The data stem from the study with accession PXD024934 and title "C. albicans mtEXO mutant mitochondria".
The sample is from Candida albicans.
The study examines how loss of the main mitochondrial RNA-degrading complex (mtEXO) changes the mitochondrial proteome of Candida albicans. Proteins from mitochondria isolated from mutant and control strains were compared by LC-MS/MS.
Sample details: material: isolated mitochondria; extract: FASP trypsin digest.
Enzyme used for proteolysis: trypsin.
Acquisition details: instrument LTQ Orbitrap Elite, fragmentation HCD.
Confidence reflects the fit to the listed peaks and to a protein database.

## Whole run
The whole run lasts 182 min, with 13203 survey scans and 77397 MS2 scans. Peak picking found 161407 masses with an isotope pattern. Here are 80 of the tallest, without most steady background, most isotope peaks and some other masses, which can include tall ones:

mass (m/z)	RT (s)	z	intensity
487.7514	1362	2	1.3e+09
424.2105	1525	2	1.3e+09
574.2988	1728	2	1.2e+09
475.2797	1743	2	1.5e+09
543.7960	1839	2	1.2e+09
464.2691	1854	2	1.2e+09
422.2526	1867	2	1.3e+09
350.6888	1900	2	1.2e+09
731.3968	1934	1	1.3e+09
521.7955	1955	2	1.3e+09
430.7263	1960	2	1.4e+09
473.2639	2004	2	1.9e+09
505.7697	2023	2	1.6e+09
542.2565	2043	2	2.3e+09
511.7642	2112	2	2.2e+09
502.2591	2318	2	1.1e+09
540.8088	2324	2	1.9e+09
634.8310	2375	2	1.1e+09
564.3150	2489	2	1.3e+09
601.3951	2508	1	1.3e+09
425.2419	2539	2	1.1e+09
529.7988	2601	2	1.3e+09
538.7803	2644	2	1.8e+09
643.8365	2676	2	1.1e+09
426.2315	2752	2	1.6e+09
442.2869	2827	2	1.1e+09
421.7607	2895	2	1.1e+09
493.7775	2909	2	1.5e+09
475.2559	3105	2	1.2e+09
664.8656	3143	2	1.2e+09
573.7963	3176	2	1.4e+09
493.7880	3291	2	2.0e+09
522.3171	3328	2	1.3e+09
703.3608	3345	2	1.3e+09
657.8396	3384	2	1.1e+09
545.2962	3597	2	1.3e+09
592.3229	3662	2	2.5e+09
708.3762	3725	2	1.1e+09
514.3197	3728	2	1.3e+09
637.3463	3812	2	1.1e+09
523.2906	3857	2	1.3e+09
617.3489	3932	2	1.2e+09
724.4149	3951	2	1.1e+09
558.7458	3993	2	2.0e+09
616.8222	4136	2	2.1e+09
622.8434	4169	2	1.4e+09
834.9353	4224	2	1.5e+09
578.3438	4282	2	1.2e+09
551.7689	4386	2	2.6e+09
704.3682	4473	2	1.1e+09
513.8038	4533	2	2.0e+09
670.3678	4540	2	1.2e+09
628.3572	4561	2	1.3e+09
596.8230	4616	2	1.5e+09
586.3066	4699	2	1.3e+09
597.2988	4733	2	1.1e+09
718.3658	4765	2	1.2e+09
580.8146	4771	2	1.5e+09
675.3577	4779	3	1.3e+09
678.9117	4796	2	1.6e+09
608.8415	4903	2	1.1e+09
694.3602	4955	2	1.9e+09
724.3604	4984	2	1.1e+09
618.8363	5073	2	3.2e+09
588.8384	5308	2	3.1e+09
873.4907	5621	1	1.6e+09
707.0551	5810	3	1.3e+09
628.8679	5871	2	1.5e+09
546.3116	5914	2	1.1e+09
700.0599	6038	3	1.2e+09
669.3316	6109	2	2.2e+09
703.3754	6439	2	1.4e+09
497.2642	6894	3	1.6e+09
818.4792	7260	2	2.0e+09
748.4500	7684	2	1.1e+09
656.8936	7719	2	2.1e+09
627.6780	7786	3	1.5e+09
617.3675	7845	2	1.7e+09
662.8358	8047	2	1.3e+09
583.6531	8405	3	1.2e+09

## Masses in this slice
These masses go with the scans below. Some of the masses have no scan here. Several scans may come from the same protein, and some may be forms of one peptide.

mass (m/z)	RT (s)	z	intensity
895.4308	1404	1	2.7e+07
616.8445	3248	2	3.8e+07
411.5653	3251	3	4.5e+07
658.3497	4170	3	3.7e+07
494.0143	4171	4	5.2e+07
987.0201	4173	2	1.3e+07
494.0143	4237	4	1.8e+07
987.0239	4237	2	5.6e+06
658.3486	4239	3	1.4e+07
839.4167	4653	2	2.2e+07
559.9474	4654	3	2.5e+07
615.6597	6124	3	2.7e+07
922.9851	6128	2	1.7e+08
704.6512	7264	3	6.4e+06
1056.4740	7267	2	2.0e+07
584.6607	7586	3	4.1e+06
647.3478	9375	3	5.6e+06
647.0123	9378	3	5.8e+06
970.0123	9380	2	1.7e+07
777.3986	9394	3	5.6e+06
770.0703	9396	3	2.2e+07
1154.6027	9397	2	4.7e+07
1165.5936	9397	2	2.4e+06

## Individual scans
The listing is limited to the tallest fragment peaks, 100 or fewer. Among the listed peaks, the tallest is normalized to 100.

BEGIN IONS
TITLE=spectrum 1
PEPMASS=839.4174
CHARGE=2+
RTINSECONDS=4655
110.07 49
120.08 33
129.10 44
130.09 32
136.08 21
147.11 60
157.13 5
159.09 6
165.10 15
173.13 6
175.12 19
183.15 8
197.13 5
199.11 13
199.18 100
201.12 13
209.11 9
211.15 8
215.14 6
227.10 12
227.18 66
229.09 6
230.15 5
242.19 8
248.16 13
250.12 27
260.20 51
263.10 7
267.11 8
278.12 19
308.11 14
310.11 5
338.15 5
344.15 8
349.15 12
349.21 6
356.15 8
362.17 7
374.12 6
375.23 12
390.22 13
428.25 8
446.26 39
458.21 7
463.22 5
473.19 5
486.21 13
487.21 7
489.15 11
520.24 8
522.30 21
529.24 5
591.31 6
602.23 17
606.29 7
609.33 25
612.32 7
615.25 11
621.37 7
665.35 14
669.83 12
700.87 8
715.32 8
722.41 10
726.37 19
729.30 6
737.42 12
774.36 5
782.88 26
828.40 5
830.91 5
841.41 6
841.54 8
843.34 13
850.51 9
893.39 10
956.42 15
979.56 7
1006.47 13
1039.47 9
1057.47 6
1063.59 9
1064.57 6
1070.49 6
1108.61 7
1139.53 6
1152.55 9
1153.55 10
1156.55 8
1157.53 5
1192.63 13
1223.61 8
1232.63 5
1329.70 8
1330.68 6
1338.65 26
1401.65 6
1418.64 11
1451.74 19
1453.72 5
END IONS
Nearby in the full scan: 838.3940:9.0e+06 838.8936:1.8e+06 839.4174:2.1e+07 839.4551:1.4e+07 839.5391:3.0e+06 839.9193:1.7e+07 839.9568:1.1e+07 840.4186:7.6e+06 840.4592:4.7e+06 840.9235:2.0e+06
Explained peaks: 147.11 y1 +K, 260.20 y2 +I, 375.23 y3 +D, 522.30 y4 +F, 621.37 y5 +V, 722.41 y6 +T, 1063.59 y9 +NNI, 1192.63 y10 +E, 1329.70 y11 +H, 665.35 y11++, 700.87 y12++ +A, 278.12 b2 +NY, 349.15 b3 +A, 486.21 b4 +H, 615.25 b5 +E, 729.30 b6 +N, 843.34 b7 +N, 956.42 b8 +I, 1057.47 b9 +T, 529.24 b9++, 1156.55 b10 +V, 1418.64 b12 +FD, 129.10 y1-H2O, 130.09 y1-NH3, 242.19 y2-H2O, 1039.47 b9-H2O, 520.24 b9-H2O++, 1139.53 b10-NH3, 250.12 a2, 830.91 p-NH3++, 338.15 int AHE, 362.17 int VFD, 428.25 int NITV, 463.22 int TVFD, 110.07 imm. H, 120.08 imm. F, 136.08 imm. Y
Interpretation: NYAHENNITVFDIK - confident, 99%
Likely interfering peptide: IIIDDEELKYPTTK (2+, m/z 839.45): 227.18 b2, 248.16 y2, 349.21 y3, 446.26 y4, 609.33 y5, 737.42 y6, 828.40 b7, 850.51 y7, 1338.65 y11, 1451.74 y12

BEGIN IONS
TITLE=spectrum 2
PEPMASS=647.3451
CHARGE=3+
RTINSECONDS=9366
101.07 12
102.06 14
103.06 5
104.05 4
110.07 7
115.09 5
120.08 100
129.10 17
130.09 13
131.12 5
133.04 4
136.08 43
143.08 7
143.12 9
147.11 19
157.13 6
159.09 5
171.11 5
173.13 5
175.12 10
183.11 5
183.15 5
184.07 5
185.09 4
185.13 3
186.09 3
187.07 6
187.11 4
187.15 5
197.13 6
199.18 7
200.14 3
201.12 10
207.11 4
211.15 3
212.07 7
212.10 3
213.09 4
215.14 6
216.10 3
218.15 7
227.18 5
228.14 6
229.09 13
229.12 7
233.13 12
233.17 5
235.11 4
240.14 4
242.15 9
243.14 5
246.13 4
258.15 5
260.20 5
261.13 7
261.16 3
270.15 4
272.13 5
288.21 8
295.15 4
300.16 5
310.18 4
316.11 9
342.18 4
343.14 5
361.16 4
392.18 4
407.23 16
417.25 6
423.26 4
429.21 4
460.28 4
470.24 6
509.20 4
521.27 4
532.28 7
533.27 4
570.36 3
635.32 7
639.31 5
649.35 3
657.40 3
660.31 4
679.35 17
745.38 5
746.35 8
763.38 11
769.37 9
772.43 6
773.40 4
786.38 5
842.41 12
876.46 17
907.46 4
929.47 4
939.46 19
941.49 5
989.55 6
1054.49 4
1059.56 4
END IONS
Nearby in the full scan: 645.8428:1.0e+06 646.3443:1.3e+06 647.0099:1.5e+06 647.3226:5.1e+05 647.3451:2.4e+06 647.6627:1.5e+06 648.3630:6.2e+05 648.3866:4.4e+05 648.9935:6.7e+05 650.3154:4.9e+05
Explained peaks: 147.11 y1 +K, 310.18 y2 +Y, 407.23 y3 +P, 521.27 y4 +N, 635.32 y5 +N, 763.38 y6 +Q, 876.46 y7 +L, 989.55 y8 +I, 229.09 b2 +NN, 342.18 b3 +L, 129.10 y1-H2O, 130.09 y1-NH3, 746.35 y6-NH3, 212.07 b2-NH3, 639.31 b7-NH3, 786.38 b8-NH3, 240.14 int LGS-H2O, 258.15 int LGS, 470.24 int LQNN, 101.07 imm. Q, 120.08 imm. F, 136.08 imm. Y
Interpretation: NNLGSGIFFILQNNPYK isolated at M+1 - confident, 99%

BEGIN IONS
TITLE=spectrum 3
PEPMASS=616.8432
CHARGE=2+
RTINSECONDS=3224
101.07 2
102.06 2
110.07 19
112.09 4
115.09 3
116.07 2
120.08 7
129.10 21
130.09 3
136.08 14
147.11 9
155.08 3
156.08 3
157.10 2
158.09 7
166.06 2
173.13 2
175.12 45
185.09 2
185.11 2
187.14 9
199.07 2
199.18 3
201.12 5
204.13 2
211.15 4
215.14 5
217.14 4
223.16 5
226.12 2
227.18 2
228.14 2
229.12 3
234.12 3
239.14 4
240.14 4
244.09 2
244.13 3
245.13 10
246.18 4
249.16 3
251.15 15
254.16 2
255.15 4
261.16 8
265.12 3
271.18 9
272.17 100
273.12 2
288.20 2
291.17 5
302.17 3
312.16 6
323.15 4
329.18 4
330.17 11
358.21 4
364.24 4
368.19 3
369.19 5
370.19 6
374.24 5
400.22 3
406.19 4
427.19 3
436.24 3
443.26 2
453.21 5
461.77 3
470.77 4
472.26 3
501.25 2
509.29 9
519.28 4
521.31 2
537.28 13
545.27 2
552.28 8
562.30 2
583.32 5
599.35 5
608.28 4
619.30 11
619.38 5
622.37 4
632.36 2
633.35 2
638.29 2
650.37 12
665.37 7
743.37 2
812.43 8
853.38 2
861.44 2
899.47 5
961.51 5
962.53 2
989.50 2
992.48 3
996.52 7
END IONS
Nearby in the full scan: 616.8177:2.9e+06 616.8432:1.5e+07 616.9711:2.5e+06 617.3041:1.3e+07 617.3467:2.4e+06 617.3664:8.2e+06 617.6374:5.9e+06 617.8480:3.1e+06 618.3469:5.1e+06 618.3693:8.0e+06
Explained peaks: 175.12 y1 +R, 272.17 y2 +P, 583.32 y5 +PVD, 215.14 b2 +TI, 329.18 b3 +N, 400.22 b4 +A, 537.28 b5 +H, 650.37 b6 +L, 961.51 b9 +PVD, 158.09 y1-NH3, 254.16 y2-H2O, 255.15 y2-NH3, 369.19 y3-H2O, 312.16 b3-NH3, 632.36 b6-H2O, 472.26 b9-H2O++, 187.14 a2, 509.29 a5, 622.37 a6, 211.15 int LP, 223.16 int HL-CO, 228.14 int IN, 251.15 int HL, 323.15 int NAH, 110.07 imm. H, 112.09 imm. R-NH3
Interpretation: TINAHLPVDPR - confident, 99%
Likely interfering peptide: KENEHTNPSFLVYDR (3+, m/z 616.97): 453.21 y3, 552.28 y4, 638.29 b5, 665.37 y5, 812.43 y6, 853.38 b7, 899.47 y7, 996.52 y8

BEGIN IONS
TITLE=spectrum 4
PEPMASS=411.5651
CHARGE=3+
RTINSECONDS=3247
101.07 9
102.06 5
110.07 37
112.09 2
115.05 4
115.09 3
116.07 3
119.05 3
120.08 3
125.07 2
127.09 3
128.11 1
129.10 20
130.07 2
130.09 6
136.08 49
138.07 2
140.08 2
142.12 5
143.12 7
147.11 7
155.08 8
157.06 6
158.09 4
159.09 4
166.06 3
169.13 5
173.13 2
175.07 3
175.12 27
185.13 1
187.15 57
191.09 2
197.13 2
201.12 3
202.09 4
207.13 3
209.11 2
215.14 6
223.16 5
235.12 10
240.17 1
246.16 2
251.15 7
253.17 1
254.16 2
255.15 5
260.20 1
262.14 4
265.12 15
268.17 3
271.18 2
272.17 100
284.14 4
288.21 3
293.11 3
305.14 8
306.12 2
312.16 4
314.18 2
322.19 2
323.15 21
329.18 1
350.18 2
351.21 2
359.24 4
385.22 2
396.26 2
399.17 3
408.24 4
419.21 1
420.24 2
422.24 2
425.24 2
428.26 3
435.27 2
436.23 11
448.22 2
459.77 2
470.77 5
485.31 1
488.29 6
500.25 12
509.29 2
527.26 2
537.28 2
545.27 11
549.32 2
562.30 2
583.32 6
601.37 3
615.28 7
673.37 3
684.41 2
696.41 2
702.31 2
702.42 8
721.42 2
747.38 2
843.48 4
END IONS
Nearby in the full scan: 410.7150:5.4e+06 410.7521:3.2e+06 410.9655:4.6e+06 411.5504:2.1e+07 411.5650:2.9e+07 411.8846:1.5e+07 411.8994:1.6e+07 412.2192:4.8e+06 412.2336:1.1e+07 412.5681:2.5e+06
Same neutral mass as scan 3, at another charge and at about the same time. Recurring here: scan 3's b2, b3, b5, y1, y2 and y5.
Explained peaks: 175.12 y1 +R, 272.17 y2 +P, 583.32 y5 +PVD, 696.41 y6 +L, 215.14 b2 +TI, 329.18 b3 +N, 537.28 b5 +AH, 158.09 y1-NH3, 254.16 y2-H2O, 255.15 y2-NH3, 408.24 y7-H2O++, 197.13 b2-H2O, 312.16 b3-NH3, 187.15 a2, 509.29 a5, 223.16 int HL-CO, 251.15 int HL, 322.19 int AHL, 323.15 int NAH, 425.24 int LPVD, 436.23 int INAH, 110.07 imm. H, 112.09 imm. R-NH3
Interpretation: TINAHLPVDPR - confident, 99%
Likely interfering peptide: SDLRDDPHTIEALR (4+, m/z 410.21): 288.21 y2, 359.24 y3, 488.29 y4, 601.37 y5, 702.31 b6, 702.42 y6

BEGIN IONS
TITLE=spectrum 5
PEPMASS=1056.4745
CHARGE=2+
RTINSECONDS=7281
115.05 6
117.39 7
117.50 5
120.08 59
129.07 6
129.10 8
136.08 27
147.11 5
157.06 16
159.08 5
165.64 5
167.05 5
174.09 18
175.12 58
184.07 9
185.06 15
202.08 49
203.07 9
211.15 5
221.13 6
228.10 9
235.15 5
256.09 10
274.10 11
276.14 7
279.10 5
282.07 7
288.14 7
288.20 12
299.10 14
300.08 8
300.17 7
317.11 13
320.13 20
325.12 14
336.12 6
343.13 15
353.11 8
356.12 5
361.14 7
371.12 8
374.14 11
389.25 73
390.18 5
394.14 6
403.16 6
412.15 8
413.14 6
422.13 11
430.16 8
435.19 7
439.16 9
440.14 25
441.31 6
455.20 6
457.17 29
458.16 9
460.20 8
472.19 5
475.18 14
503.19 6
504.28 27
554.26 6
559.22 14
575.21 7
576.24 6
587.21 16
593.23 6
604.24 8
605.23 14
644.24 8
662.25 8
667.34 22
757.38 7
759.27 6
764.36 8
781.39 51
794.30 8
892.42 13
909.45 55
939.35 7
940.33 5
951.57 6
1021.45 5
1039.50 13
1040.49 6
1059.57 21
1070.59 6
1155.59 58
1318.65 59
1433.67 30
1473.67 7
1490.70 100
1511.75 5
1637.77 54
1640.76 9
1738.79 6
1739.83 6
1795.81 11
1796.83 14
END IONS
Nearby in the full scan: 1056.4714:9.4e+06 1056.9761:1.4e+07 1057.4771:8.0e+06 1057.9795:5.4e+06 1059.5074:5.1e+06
Explained peaks: 175.12 y1 +R, 288.20 y2 +I, 389.25 y3 +T, 504.28 y4 +D, 667.34 y5 +Y, 781.39 y6 +N, 909.45 y7 +Q, 1155.59 y9 +VF, 1318.65 y10 +Y, 1433.67 y11 +D, 1490.70 y12 +G, 1637.77 y13 +F, 202.08 b2 +NS, 317.11 b3 +D, 374.14 b4 +G, 475.18 b5 +T, 794.30 b8 +FGD, 764.36 y6-NH3, 892.42 y7-NH3, 1039.50 y8-NH3, 1473.67 y12-NH3, 184.07 b2-H2O, 185.06 b2-NH3, 299.10 b3-H2O, 300.08 b3-NH3, 356.12 b4-H2O, 457.17 b5-H2O, 604.24 b6-H2O, 662.25 b7-NH3, 939.35 b9-H2O, 940.33 b9-NH3, 174.09 a2, 159.08 int GT, 203.07 int SD, 256.09 int DGT-H2O, 274.10 int DGT, 276.14 int FQ, 279.10 int DY, 320.13 int FGD, 336.12 int GDY, 435.19 int GDYV, 120.08 imm. F, 136.08 imm. Y
Interpretation: NSDGTFGDYVFQNYDTIR - confident, 99%

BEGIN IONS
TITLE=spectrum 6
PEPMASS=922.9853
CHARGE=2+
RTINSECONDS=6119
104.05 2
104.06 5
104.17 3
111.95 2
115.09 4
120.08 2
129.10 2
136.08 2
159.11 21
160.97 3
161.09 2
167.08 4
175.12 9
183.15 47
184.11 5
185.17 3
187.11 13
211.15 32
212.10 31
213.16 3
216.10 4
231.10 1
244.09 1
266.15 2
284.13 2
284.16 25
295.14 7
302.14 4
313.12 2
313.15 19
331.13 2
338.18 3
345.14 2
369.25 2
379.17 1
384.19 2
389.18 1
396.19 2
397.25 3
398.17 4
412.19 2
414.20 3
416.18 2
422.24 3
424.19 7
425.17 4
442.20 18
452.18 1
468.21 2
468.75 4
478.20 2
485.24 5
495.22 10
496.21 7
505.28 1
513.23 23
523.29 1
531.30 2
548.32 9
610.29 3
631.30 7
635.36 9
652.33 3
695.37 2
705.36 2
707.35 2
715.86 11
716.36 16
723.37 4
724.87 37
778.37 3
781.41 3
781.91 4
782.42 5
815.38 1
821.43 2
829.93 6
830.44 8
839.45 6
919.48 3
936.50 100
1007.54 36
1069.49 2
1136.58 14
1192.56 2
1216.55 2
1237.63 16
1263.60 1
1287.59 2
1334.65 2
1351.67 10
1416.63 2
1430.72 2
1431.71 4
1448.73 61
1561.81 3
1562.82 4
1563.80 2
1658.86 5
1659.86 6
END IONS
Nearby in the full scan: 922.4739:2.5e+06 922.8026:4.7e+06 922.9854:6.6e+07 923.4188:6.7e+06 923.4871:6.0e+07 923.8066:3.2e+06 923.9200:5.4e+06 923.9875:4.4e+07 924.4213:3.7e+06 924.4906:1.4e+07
Explained peaks: 175.12 y1 +R, 338.18 y2 +Y, 548.32 y4 +PI, 635.36 y5 +S, 782.42 y6 +F, 839.45 y7 +G, 936.50 y8 +P, 468.75 y8++, 1007.54 y9 +A, 1136.58 y10 +E, 1237.63 y11 +T, 1351.67 y12 +N, 1448.73 y13 +P, 724.87 y13++, 1561.81 y14 +L, 781.41 y14++, 1658.86 y15 +P, 829.93 y15++, 187.11 b2 +SV, 284.16 b3 +P, 397.25 b4 +L, 531.30 y4-NH3, 821.43 y7-H2O, 919.48 y8-NH3, 1334.65 y12-NH3, 1430.72 y13-H2O, 1431.71 y13-NH3, 715.86 y13-H2O++, 716.36 y13-NH3++, 266.15 b3-H2O, 159.11 a2, 369.25 a4, 183.15 int PL-CO, 184.11 int PN-CO, 211.15 int PL, 212.10 int PN, 216.10 int NT, 231.10 int TE, 295.14 int PNT-H2O, 302.14 int TEA, 313.15 int PNT, 345.14 int NTE, 389.18 int PGFS, 416.18 int NTEA, 422.24 int PLPN, 442.20 int PNTE, 513.23 int PNTEA, 523.29 int PLPNT, 610.29 int PNTEAP, 120.08 imm. F, 136.08 imm. Y, 781.91 y14++ iso1, 830.44 y15++ iso1, 1562.82 y14 iso1, 1659.86 y15 iso1
Interpretation: SVPLPNTEAPGFSPIYR - confident, 99%
Likely interfering peptide: AGDSVAEFYQFPEEEK (2+, m/z 923.42): 244.09 b3, 331.13 b4, 631.30 y5, 778.37 y6, 1069.49 y8, 1416.63 y11

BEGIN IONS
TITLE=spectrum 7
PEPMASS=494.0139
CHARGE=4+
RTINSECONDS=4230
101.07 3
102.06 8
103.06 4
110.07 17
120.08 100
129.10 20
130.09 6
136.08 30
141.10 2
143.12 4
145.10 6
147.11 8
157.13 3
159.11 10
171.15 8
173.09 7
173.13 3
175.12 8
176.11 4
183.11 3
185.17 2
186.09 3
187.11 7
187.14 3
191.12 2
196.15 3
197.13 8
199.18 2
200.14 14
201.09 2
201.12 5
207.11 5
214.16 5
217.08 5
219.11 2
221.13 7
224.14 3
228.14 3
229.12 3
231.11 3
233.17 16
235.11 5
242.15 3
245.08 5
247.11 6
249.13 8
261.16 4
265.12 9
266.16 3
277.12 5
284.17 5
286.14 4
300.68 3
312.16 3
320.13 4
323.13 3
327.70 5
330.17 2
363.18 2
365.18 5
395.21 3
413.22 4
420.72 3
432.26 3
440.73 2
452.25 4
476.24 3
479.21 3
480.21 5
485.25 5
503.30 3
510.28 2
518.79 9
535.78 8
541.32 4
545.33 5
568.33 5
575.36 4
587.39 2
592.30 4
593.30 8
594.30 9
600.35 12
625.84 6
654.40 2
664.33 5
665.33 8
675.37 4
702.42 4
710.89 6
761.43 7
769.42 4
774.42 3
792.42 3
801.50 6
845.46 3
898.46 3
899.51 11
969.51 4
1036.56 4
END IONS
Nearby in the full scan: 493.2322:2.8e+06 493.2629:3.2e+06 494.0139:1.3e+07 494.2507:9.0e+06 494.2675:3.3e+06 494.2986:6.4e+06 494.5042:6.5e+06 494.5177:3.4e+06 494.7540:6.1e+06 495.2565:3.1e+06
Explained peaks: 175.12 y1 +R, 432.26 y4 +LGS, 503.30 y5 +A, 600.35 y6 +P, 300.68 y6++, 899.51 y9 +GNK, 1036.56 y10 +H, 518.79 y10++, 568.33 y11++ +V, 625.84 y12++ +D, 675.37 y13++ +V, 710.89 y14++ +A, 792.42 y15++ +Y, 261.16 b2 +LF, 510.28 y10-NH3++, 233.17 a2, 286.14 int AVD, 102.06 imm. E, 110.07 imm. H, 120.08 imm. F, 136.08 imm. Y
Interpretation: LFEYAVDVHGNKPALGSR - confident, 99%
Likely interfering peptide: QLIDEGTFTAEDIKEHK (4+, m/z 494.25): 147.11 y1, 242.15 b2, 284.17 y2, 413.22 y3, 541.32 y4, 654.40 y5, 769.42 y6, 969.51 y8

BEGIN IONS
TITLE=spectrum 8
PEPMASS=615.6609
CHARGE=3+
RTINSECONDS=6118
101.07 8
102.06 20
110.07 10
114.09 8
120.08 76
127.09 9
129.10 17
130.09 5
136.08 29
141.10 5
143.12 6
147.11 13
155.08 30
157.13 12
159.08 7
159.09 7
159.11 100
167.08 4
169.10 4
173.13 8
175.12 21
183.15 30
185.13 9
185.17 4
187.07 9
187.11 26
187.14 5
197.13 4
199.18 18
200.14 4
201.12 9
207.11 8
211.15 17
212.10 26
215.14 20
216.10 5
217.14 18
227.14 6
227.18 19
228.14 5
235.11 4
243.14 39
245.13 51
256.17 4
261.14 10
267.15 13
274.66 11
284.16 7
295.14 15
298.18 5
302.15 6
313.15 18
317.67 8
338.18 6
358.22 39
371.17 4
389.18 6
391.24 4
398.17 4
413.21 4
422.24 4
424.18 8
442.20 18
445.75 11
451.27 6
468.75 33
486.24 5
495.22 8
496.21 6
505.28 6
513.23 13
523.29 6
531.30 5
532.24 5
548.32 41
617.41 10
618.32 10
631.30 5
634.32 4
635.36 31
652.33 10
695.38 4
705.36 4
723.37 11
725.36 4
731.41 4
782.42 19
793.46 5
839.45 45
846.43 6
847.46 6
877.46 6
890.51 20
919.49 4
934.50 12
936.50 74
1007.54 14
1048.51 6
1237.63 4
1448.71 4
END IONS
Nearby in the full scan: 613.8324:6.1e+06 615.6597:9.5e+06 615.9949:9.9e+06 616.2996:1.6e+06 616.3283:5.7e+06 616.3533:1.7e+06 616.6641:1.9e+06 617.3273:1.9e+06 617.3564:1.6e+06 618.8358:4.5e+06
Same neutral mass as scan 6, at another charge and at about the same time. Recurring here: scan 6's y4, y5, y6, y7, y8, y8++, y9 and y11.
Explained peaks: 175.12 y1 +R, 338.18 y2 +Y, 451.27 y3 +I, 548.32 y4 +P, 274.66 y4++, 635.36 y5 +S, 782.42 y6 +F, 839.45 y7 +G, 936.50 y8 +P, 468.75 y8++, 1007.54 y9 +A, 1237.63 y11 +TE, 187.11 b2 +SV, 284.16 b3 +P, 531.30 y4-NH3, 169.10 b2-H2O, 159.11 a2, 256.17 a3, 127.09 int PG-CO, 155.08 int PG, 183.15 int PL-CO, 197.13 int VP, 207.11 int FS-CO, 211.15 int PL, 212.10 int PN, 216.10 int NT, 235.11 int FS, 295.14 int PNT-H2O, 298.18 int SPI, 302.15 int PGF, 313.15 int PNT, 389.18 int PGFS, 422.24 int PLPN, 442.20 int PNTE, 486.24 int PGFSP, 513.23 int PNTEA, 523.29 int PLPNT, 652.33 int PLPNTE, 102.06 imm. E, 120.08 imm. F, 136.08 imm. Y
Interpretation: SVPLPNTEAPGFSPIYR - confident, 99%

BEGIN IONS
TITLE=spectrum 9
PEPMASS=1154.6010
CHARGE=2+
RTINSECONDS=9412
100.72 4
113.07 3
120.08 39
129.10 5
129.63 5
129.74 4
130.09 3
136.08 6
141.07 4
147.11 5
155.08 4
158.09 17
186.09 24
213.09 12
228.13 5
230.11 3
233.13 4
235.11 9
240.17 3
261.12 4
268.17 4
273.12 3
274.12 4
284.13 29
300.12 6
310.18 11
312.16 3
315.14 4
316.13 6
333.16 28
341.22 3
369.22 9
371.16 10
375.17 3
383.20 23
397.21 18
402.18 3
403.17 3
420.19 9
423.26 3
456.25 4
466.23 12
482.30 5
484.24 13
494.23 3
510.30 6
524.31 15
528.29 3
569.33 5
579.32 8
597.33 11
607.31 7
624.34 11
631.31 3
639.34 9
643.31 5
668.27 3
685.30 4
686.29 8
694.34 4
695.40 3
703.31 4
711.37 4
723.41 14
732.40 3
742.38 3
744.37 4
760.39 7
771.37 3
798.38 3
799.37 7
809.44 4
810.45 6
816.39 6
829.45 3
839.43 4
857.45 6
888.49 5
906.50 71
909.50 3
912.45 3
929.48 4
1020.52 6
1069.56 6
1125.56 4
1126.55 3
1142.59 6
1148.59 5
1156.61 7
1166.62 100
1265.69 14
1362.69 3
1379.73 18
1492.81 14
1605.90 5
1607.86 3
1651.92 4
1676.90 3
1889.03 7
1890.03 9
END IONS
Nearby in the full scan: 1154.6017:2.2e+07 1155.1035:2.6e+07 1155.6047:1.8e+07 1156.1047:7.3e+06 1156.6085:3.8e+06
Explained peaks: 147.11 y1 +K, 310.18 y2 +Y, 423.26 y3 +L, 524.31 y4 +T, 639.34 y5 +D, 809.44 y7 +GL, 906.50 y8 +P, 1069.56 y9 +Y, 1166.62 y10 +P, 1265.69 y11 +V, 1379.73 y12 +N, 1492.81 y13 +L, 1605.90 y14 +L, 1889.03 y17 +PDA, 186.09 b2 +NA, 333.16 b3 +F, 420.19 b4 +S, 703.31 b7 +PDA, 816.39 b8 +L, 929.48 b9 +L, 1142.59 b11 +NV, 129.10 y1-H2O, 130.09 y1-NH3, 888.49 y8-H2O, 624.34 y11-H2O++, 1362.69 y12-NH3, 315.14 b3-H2O, 316.13 b3-NH3, 402.18 b4-H2O, 403.17 b4-NH3, 685.30 b7-H2O, 686.29 b7-NH3, 798.38 b8-H2O, 799.37 b8-NH3, 912.45 b9-NH3, 1125.56 b11-NH3, 158.09 a2, 155.08 int PG, 213.09 int PD, 228.13 int LN, 233.13 int PY-CO, 235.11 int FS, 261.12 int PY, 268.17 int PGL, 284.13 int PDA, 300.12 int SPD, 341.22 int LLN, 371.16 int SPDA, 383.20 int PGLD, 397.21 int PDAL, 484.24 int PGLDT, 510.30 int PDALL, 597.33 int PGLDTL, 643.31 int PYPGLD, 120.08 imm. F, 136.08 imm. Y, 1890.03 y17 iso1
Interpretation: NAFSPDALLNVPYPGLDTLYK - confident, 99%

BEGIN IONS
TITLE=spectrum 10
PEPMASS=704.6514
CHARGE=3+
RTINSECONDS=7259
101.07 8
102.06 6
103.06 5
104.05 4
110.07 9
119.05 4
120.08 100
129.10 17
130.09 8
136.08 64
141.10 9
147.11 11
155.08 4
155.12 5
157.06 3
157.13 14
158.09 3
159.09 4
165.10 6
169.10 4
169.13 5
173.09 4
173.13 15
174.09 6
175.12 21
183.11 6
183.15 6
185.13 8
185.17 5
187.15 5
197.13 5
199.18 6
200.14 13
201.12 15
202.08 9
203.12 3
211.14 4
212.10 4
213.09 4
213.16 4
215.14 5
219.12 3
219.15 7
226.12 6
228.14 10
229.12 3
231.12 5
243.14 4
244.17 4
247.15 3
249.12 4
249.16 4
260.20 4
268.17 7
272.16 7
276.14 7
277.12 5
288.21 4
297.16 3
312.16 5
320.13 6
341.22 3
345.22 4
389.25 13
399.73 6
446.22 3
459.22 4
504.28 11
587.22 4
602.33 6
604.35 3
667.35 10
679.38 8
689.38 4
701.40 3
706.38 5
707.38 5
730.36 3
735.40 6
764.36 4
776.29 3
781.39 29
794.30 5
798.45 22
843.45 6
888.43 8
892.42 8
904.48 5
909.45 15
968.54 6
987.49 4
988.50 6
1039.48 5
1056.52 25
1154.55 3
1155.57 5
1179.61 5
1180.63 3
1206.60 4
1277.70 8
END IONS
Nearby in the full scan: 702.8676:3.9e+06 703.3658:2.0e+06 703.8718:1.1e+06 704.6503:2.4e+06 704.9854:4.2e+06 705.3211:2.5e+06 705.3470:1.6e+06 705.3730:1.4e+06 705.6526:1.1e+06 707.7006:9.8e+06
Same neutral mass as scan 5, in a different charge state and at about the same time. The peaks in common include scan 5's b8, y1, y2, y3, y4, y5, y6 and y7.
Explained peaks: 175.12 y1 +R, 288.21 y2 +I, 389.25 y3 +T, 504.28 y4 +D, 667.35 y5 +Y, 781.39 y6 +N, 909.45 y7 +Q, 1056.52 y8 +F, 202.08 b2 +NS, 794.30 b8, 158.09 y1-NH3, 764.36 y6-NH3, 892.42 y7-NH3, 446.22 y7-H2O++, 1039.48 y8-NH3, 776.29 b8-H2O, 174.09 a2, 187.15 int TI-CO, 197.13 int TI-H2O, 215.14 int TI, 219.15 int VF-CO, 247.15 int VF, 249.12 int TF, 276.14 int FQ, 320.13 int FGD, 101.07 imm. Q, 120.08 imm. F, 136.08 imm. Y
Interpretation: NSDGTFGDYVFQNYDTIR - confident, 99%

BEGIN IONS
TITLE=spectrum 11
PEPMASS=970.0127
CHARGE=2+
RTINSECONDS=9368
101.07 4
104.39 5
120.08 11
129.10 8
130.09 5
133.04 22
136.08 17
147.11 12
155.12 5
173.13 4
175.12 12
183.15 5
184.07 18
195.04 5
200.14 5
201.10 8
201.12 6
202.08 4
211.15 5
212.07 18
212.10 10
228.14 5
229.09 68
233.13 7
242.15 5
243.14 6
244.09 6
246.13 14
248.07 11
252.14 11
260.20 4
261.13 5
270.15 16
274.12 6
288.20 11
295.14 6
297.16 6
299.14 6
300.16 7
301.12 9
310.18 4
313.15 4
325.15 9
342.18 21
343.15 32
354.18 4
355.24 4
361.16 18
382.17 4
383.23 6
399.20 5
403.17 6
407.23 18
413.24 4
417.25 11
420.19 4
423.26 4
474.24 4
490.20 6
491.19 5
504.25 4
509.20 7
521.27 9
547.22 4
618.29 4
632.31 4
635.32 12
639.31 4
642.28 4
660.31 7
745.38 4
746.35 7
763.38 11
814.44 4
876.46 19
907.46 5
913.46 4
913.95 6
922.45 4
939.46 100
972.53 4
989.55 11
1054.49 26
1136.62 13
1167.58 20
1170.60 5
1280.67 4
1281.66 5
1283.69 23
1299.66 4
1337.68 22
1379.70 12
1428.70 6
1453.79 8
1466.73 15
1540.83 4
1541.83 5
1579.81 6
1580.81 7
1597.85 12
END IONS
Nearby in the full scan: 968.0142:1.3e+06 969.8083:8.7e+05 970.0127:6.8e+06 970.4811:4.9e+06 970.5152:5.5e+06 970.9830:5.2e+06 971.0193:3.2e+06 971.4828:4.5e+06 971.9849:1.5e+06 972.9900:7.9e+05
Explained peaks: 147.11 y1 +K, 310.18 y2 +Y, 407.23 y3 +P, 521.27 y4 +N, 635.32 y5 +N, 763.38 y6 +Q, 876.46 y7 +L, 989.55 y8 +I, 1136.62 y9 +F, 1283.69 y10 +F, 1453.79 y12 +GI, 1540.83 y13 +S, 1597.85 y14 +G, 229.09 b2 +NN, 342.18 b3 +L, 399.20 b4 +G, 129.10 y1-H2O, 130.09 y1-NH3, 504.25 y4-NH3, 618.29 y5-NH3, 746.35 y6-NH3, 1580.81 y14-NH3, 212.07 b2-NH3, 325.15 b3-NH3, 382.17 b4-NH3, 639.31 b7-NH3, 201.10 a2, 184.07 int GSG-H2O, 202.08 int GSG, 355.24 int ILQ, 101.07 imm. Q, 120.08 imm. F, 136.08 imm. Y, 1541.83 y13 iso1
Interpretation: NNLGSGIFFILQNNPYK - confident, 99%
Likely interfering peptide: IPNSVEELQDYLDYLK (2+, m/z 969.99): 211.15 b2, 260.20 y2, 423.26 y3, 814.44 y6, 1299.66 y10, 1428.70 y11

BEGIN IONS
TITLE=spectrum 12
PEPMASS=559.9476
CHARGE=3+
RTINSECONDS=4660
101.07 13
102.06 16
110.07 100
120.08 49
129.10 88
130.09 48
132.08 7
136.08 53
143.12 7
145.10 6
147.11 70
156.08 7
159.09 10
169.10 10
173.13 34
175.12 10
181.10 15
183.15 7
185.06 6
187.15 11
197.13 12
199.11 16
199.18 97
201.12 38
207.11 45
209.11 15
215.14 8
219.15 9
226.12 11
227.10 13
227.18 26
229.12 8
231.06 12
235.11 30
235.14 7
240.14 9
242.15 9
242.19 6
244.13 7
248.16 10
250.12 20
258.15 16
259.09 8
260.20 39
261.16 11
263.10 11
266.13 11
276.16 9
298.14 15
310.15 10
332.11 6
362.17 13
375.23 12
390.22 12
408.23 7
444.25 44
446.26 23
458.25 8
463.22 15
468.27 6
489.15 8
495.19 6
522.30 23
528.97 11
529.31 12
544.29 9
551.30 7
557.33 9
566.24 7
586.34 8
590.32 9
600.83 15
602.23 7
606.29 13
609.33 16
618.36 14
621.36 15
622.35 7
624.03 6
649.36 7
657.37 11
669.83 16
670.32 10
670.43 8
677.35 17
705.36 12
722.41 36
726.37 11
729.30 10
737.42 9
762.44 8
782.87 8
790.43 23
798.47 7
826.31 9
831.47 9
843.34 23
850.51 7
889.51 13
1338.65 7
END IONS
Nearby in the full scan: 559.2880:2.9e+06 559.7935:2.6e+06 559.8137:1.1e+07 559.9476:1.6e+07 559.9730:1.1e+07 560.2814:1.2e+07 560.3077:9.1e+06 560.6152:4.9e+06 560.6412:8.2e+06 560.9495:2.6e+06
Same neutral mass as scan 1, in a different charge state and at about the same time. The peaks in common include scan 1's b6, b7, y1, y2, y3, y5 and y6.
Explained peaks: 147.11 y1 +K, 260.20 y2 +I, 375.23 y3 +D, 621.36 y5 +VF, 722.41 y6 +T, 729.30 b6, 843.34 b7 +N, 129.10 y1-H2O, 130.09 y1-NH3, 242.19 y2-H2O, 826.31 b7-NH3, 250.12 a2, 362.17 int VFD, 463.22 int TVFD, 102.06 imm. E, 110.07 imm. H, 120.08 imm. F, 136.08 imm. Y
Interpretation: NYAHENNITVFDIK - confident, 99%
Likely interfering peptide: IIIDDEELKYPTTK (3+, m/z 559.97): 227.18 b2, 248.16 y2, 446.26 y4, 609.33 y5, 737.42 y6, 850.51 y7, 1338.65 y11

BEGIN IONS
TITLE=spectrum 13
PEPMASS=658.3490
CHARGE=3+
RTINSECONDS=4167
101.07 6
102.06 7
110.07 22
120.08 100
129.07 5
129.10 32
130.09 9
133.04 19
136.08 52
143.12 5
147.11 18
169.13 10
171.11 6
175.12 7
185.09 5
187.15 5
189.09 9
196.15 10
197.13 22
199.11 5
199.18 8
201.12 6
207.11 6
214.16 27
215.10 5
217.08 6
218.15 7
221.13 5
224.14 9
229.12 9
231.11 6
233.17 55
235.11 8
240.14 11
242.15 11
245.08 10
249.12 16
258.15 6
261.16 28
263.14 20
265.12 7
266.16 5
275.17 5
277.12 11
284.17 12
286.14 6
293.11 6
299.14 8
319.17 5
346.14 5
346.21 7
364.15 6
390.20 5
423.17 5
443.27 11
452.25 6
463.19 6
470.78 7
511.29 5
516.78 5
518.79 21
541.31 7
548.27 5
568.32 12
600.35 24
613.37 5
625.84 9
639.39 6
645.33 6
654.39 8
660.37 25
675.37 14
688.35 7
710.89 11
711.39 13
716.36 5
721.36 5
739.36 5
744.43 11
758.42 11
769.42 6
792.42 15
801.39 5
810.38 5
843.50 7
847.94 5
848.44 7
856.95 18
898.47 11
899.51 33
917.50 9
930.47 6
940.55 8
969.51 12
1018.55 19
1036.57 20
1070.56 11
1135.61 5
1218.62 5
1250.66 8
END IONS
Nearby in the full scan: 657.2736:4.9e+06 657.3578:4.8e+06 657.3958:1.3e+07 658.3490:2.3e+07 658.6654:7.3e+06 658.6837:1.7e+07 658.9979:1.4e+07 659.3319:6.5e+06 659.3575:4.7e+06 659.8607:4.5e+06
The same neutral mass as scan 7, at another charge. Recurring here: that scan's y9, y10, y10++, y11++, y12++, y13++, y14++ and y15++.
Explained peaks: 175.12 y1 +R, 319.17 y3 +GS, 600.35 y6 +PAL, 899.51 y9 +GNK, 1036.57 y10 +H, 518.79 y10++, 568.32 y11++ +V, 1250.66 y12 +D, 625.84 y12++, 675.37 y13++ +V, 710.89 y14++ +A, 792.42 y15++ +Y, 856.95 y16++ +E, 930.47 y17++ +F, 261.16 b2 +LF, 390.20 b3 +E, 1018.55 y10-H2O, 848.44 y16-NH3++, 847.94 b16-NH3++, 233.17 a2, 143.12 int AV-CO, 171.11 int AV, 207.11 int YA-CO, 215.10 int VD, 235.11 int YA, 240.14 int LGS-H2O, 249.12 int FE-CO, 258.15 int LGS, 265.12 int EY-CO, 277.12 int FE, 286.14 int AVD, 293.11 int EY, 346.14 int EYA-H2O, 364.15 int EYA, 102.06 imm. E, 110.07 imm. H, 120.08 imm. F, 136.08 imm. Y, 711.39 y14++ iso1
Interpretation: LFEYAVDVHGNKPALGSR - confident, 99%
Likely interfering peptide: QLIDEGTFTAEDIKEHK (3+, m/z 658.67): 147.11 y1, 242.15 b2, 541.31 y4, 654.39 y5, 769.42 y6, 898.47 y7, 969.51 y8, 1070.56 y9

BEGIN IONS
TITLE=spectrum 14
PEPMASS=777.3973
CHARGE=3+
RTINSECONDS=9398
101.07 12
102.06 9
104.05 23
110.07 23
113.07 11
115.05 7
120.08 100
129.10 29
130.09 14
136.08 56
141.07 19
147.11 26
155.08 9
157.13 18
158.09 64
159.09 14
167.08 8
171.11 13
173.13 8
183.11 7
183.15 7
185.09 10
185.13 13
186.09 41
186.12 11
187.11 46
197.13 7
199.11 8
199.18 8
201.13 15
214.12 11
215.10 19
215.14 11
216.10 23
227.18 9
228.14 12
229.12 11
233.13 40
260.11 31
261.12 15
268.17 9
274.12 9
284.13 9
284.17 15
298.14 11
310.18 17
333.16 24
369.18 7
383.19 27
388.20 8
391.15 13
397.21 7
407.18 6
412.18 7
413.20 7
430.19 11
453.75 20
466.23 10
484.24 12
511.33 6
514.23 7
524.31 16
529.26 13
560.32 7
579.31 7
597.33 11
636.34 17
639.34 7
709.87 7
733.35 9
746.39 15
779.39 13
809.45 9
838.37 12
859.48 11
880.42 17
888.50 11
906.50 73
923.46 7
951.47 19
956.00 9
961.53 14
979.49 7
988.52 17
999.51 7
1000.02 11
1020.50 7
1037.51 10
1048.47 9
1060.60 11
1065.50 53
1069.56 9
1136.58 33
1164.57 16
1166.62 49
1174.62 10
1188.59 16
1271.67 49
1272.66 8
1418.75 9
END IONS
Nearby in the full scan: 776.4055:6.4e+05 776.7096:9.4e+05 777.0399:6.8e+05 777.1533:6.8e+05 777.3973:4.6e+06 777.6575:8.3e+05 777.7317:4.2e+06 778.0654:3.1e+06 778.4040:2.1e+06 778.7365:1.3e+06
Relative to scan 9, this peptide measures about 21.98 Da heavier. The peaks in common include scan 9's y1, y2, y4, y5, y7, y8, y9 and y10. Moved by the same mass: scan 9's b8 to 838.37, b9 to 951.47, b11 to 1164.57.
Explained peaks: 147.11 y1 +K, 310.18 y2 +Y, 524.31 y4 +TL, 639.34 y5 +D, 809.45 y7 +GL, 906.50 y8 +P, 453.75 y8++, 1069.56 y9 +Y, 1166.62 y10 +P, 956.00 y17++, 999.51 y18++ +S, 186.09 b2 +NA, 333.16 b3 +F, 838.37 b8, 951.47 b9 +L, 1065.50 b10 +N, 1164.57 b11 +V, 129.10 y1-H2O, 130.09 y1-NH3, 888.50 y8-H2O, 1048.47 b10-NH3, 158.09 a2, 923.46 a9, 1037.51 a10, 1136.58 a11, 268.17 int PGL, 383.19 int PGLD, 484.24 int PGLDT, 597.33 int PGLDTL, 120.08 imm. F, 136.08 imm. Y, 1000.02 y18++ iso1
Interpretation: NAFSPDALLNVPYPGLDTLYK plus a sodium ion in place of a proton (+21.982 Da), site not determined - fairly confident, 90%

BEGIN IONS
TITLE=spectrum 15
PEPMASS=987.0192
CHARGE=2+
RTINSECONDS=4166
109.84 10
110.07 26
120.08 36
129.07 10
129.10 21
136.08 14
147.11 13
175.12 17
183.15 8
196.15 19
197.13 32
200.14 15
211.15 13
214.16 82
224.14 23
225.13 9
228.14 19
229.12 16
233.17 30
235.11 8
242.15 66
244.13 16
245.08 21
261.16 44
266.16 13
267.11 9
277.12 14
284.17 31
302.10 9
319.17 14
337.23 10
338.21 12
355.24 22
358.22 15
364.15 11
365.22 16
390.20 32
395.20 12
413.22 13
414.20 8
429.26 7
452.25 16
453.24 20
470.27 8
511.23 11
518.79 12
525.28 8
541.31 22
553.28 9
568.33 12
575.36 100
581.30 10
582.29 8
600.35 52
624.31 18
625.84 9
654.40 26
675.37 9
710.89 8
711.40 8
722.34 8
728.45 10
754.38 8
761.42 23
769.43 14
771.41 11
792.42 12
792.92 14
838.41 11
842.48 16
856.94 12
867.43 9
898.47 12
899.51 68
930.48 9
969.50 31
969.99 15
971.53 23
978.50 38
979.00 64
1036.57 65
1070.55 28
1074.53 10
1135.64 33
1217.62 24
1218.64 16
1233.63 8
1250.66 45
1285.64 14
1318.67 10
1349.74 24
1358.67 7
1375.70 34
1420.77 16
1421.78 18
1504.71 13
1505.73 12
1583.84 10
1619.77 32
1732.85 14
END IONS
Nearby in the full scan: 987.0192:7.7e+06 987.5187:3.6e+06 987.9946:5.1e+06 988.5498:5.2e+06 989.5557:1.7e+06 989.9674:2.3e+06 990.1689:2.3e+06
Same neutral mass as scan 13, in a different charge state and at about the same time. Recurring here: that scan's y11++, y12, y12++, y13++, y14++, y15++, y16++ and y17++.
Explained peaks: 175.12 y1 +R, 319.17 y3 +GS, 600.35 y6 +PAL, 728.45 y7 +K, 842.48 y8 +N, 899.51 y9 +G, 1036.57 y10 +H, 518.79 y10++, 1135.64 y11 +V, 568.33 y11++, 1250.66 y12 +D, 625.84 y12++, 1349.74 y13 +V, 675.37 y13++, 1420.77 y14 +A, 710.89 y14++, 1583.84 y15 +Y, 792.42 y15++, 856.94 y16++ +E, 930.48 y17++ +F, 261.16 b2 +LF, 390.20 b3 +E, 624.31 b5 +YA, 838.41 b7 +VD, 1074.53 b9 +VH, 1233.63 y12-NH3, 233.17 a2, 978.50 p-NH3++, 364.15 int EYA, 110.07 imm. H, 120.08 imm. F, 136.08 imm. Y, 711.40 y14++ iso1, 792.92 y15++ iso1, 979.00 p-NH3++ iso1, 1421.78 y14 iso1
Interpretation: LFEYAVDVHGNKPALGSR - confident, 99%
Likely interfering peptide: QLIDEGTFTAEDIKEHK (2+, m/z 987.50): 147.11 y1, 242.15 b2, 284.17 y2, 355.24 b3, 413.22 y3, 470.27 b4, 541.31 y4, 654.40 y5, 769.43 y6, 898.47 y7, 969.50 y8, 1070.55 y9, 1217.62 y10, 1318.67 y11, 1375.70 y12, 1619.77 y14, 1732.85 y15

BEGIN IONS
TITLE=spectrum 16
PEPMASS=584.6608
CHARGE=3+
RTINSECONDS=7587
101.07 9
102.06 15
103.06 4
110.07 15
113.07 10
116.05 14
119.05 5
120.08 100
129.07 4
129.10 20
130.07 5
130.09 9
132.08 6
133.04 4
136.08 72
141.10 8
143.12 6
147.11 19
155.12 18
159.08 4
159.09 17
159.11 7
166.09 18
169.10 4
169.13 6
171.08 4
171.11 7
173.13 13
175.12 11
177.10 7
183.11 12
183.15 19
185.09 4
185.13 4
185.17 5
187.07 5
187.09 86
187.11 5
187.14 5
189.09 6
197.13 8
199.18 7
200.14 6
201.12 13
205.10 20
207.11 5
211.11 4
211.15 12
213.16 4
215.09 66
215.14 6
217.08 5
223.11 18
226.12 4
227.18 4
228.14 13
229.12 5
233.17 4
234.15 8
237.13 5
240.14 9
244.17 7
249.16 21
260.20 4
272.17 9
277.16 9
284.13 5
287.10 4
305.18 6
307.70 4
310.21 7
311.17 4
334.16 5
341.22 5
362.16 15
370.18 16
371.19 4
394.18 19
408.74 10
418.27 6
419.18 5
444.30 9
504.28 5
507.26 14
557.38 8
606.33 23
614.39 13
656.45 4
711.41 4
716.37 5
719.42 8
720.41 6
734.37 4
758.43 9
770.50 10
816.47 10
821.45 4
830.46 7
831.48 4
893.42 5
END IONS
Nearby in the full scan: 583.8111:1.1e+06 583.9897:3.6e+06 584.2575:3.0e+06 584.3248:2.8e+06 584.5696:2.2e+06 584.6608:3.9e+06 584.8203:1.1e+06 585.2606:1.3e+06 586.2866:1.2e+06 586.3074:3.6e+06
Explained peaks: 147.11 y1 +K, 234.15 y2 +S, 394.18 y3 +C[Carbamidomethyl], 507.26 y4 +I, 606.33 y5 +V, 719.42 y6 +I, 816.47 y7 +P, 408.74 y7++, 277.16 b2 +YI, 504.28 b4 +LN, 129.10 y1-H2O, 130.09 y1-NH3, 249.16 a2, 310.21 int PIV, 341.22 int ILN, 102.06 imm. E, 133.04 imm. C(cam), 136.08 imm. Y
Interpretation: YILNLTESPIVIC[Carbamidomethyl]SK isolated at M+2 - confident, 98%

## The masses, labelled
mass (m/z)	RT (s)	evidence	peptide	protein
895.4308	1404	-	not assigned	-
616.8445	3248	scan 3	TINAHLPVDPR	FAA21
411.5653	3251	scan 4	TINAHLPVDPR	FAA21
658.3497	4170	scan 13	LFEYAVDVHGNKPALGSR	FAA21
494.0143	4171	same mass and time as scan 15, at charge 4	LFEYAVDVHGNKPALGSR	FAA21
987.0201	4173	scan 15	LFEYAVDVHGNKPALGSR	FAA21
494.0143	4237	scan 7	LFEYAVDVHGNKPALGSR	FAA21
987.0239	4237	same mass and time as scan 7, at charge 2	LFEYAVDVHGNKPALGSR	FAA21
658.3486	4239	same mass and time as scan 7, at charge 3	LFEYAVDVHGNKPALGSR	FAA21
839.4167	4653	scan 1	NYAHENNITVFDIK	FAA21
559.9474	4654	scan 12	NYAHENNITVFDIK	FAA21
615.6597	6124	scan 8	SVPLPNTEAPGFSPIYR	FAA21
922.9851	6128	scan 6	SVPLPNTEAPGFSPIYR	FAA21
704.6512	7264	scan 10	NSDGTFGDYVFQNYDTIR	FAA21
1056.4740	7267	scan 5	NSDGTFGDYVFQNYDTIR	FAA21
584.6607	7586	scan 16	YILNLTESPIVIC[Carbamidomethyl]SK isolated at M+2	FAA21
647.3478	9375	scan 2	NNLGSGIFFILQNNPYK isolated at M+1	FAA21
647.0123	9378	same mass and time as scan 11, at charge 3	NNLGSGIFFILQNNPYK	FAA21
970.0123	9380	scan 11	NNLGSGIFFILQNNPYK	FAA21
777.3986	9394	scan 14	NAFSPDALLNVPYPGLDTLYK with a sodium ion in place of a proton (+21.982 Da) (unlocalised)	FAA21
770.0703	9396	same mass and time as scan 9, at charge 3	NAFSPDALLNVPYPGLDTLYK	FAA21
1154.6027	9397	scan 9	NAFSPDALLNVPYPGLDTLYK	FAA21
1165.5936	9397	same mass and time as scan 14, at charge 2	NAFSPDALLNVPYPGLDTLYK and a sodium ion in place of a proton (+21.982 Da), position not fixed by the fragments	FAA21

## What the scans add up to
- Scans 1, 2, 3, 4, 5, 6, 7, 8, 9, 10, 11, 12, 13, 14, 15 and 16: 8 peptides of Medium-chain fatty acid-CoA ligase (FAA21, A0A1D8PJI7). These scans cover residues 15-25, 30-85, 88-105, 109-125, 184-198 and 236-249 of its 718 residues.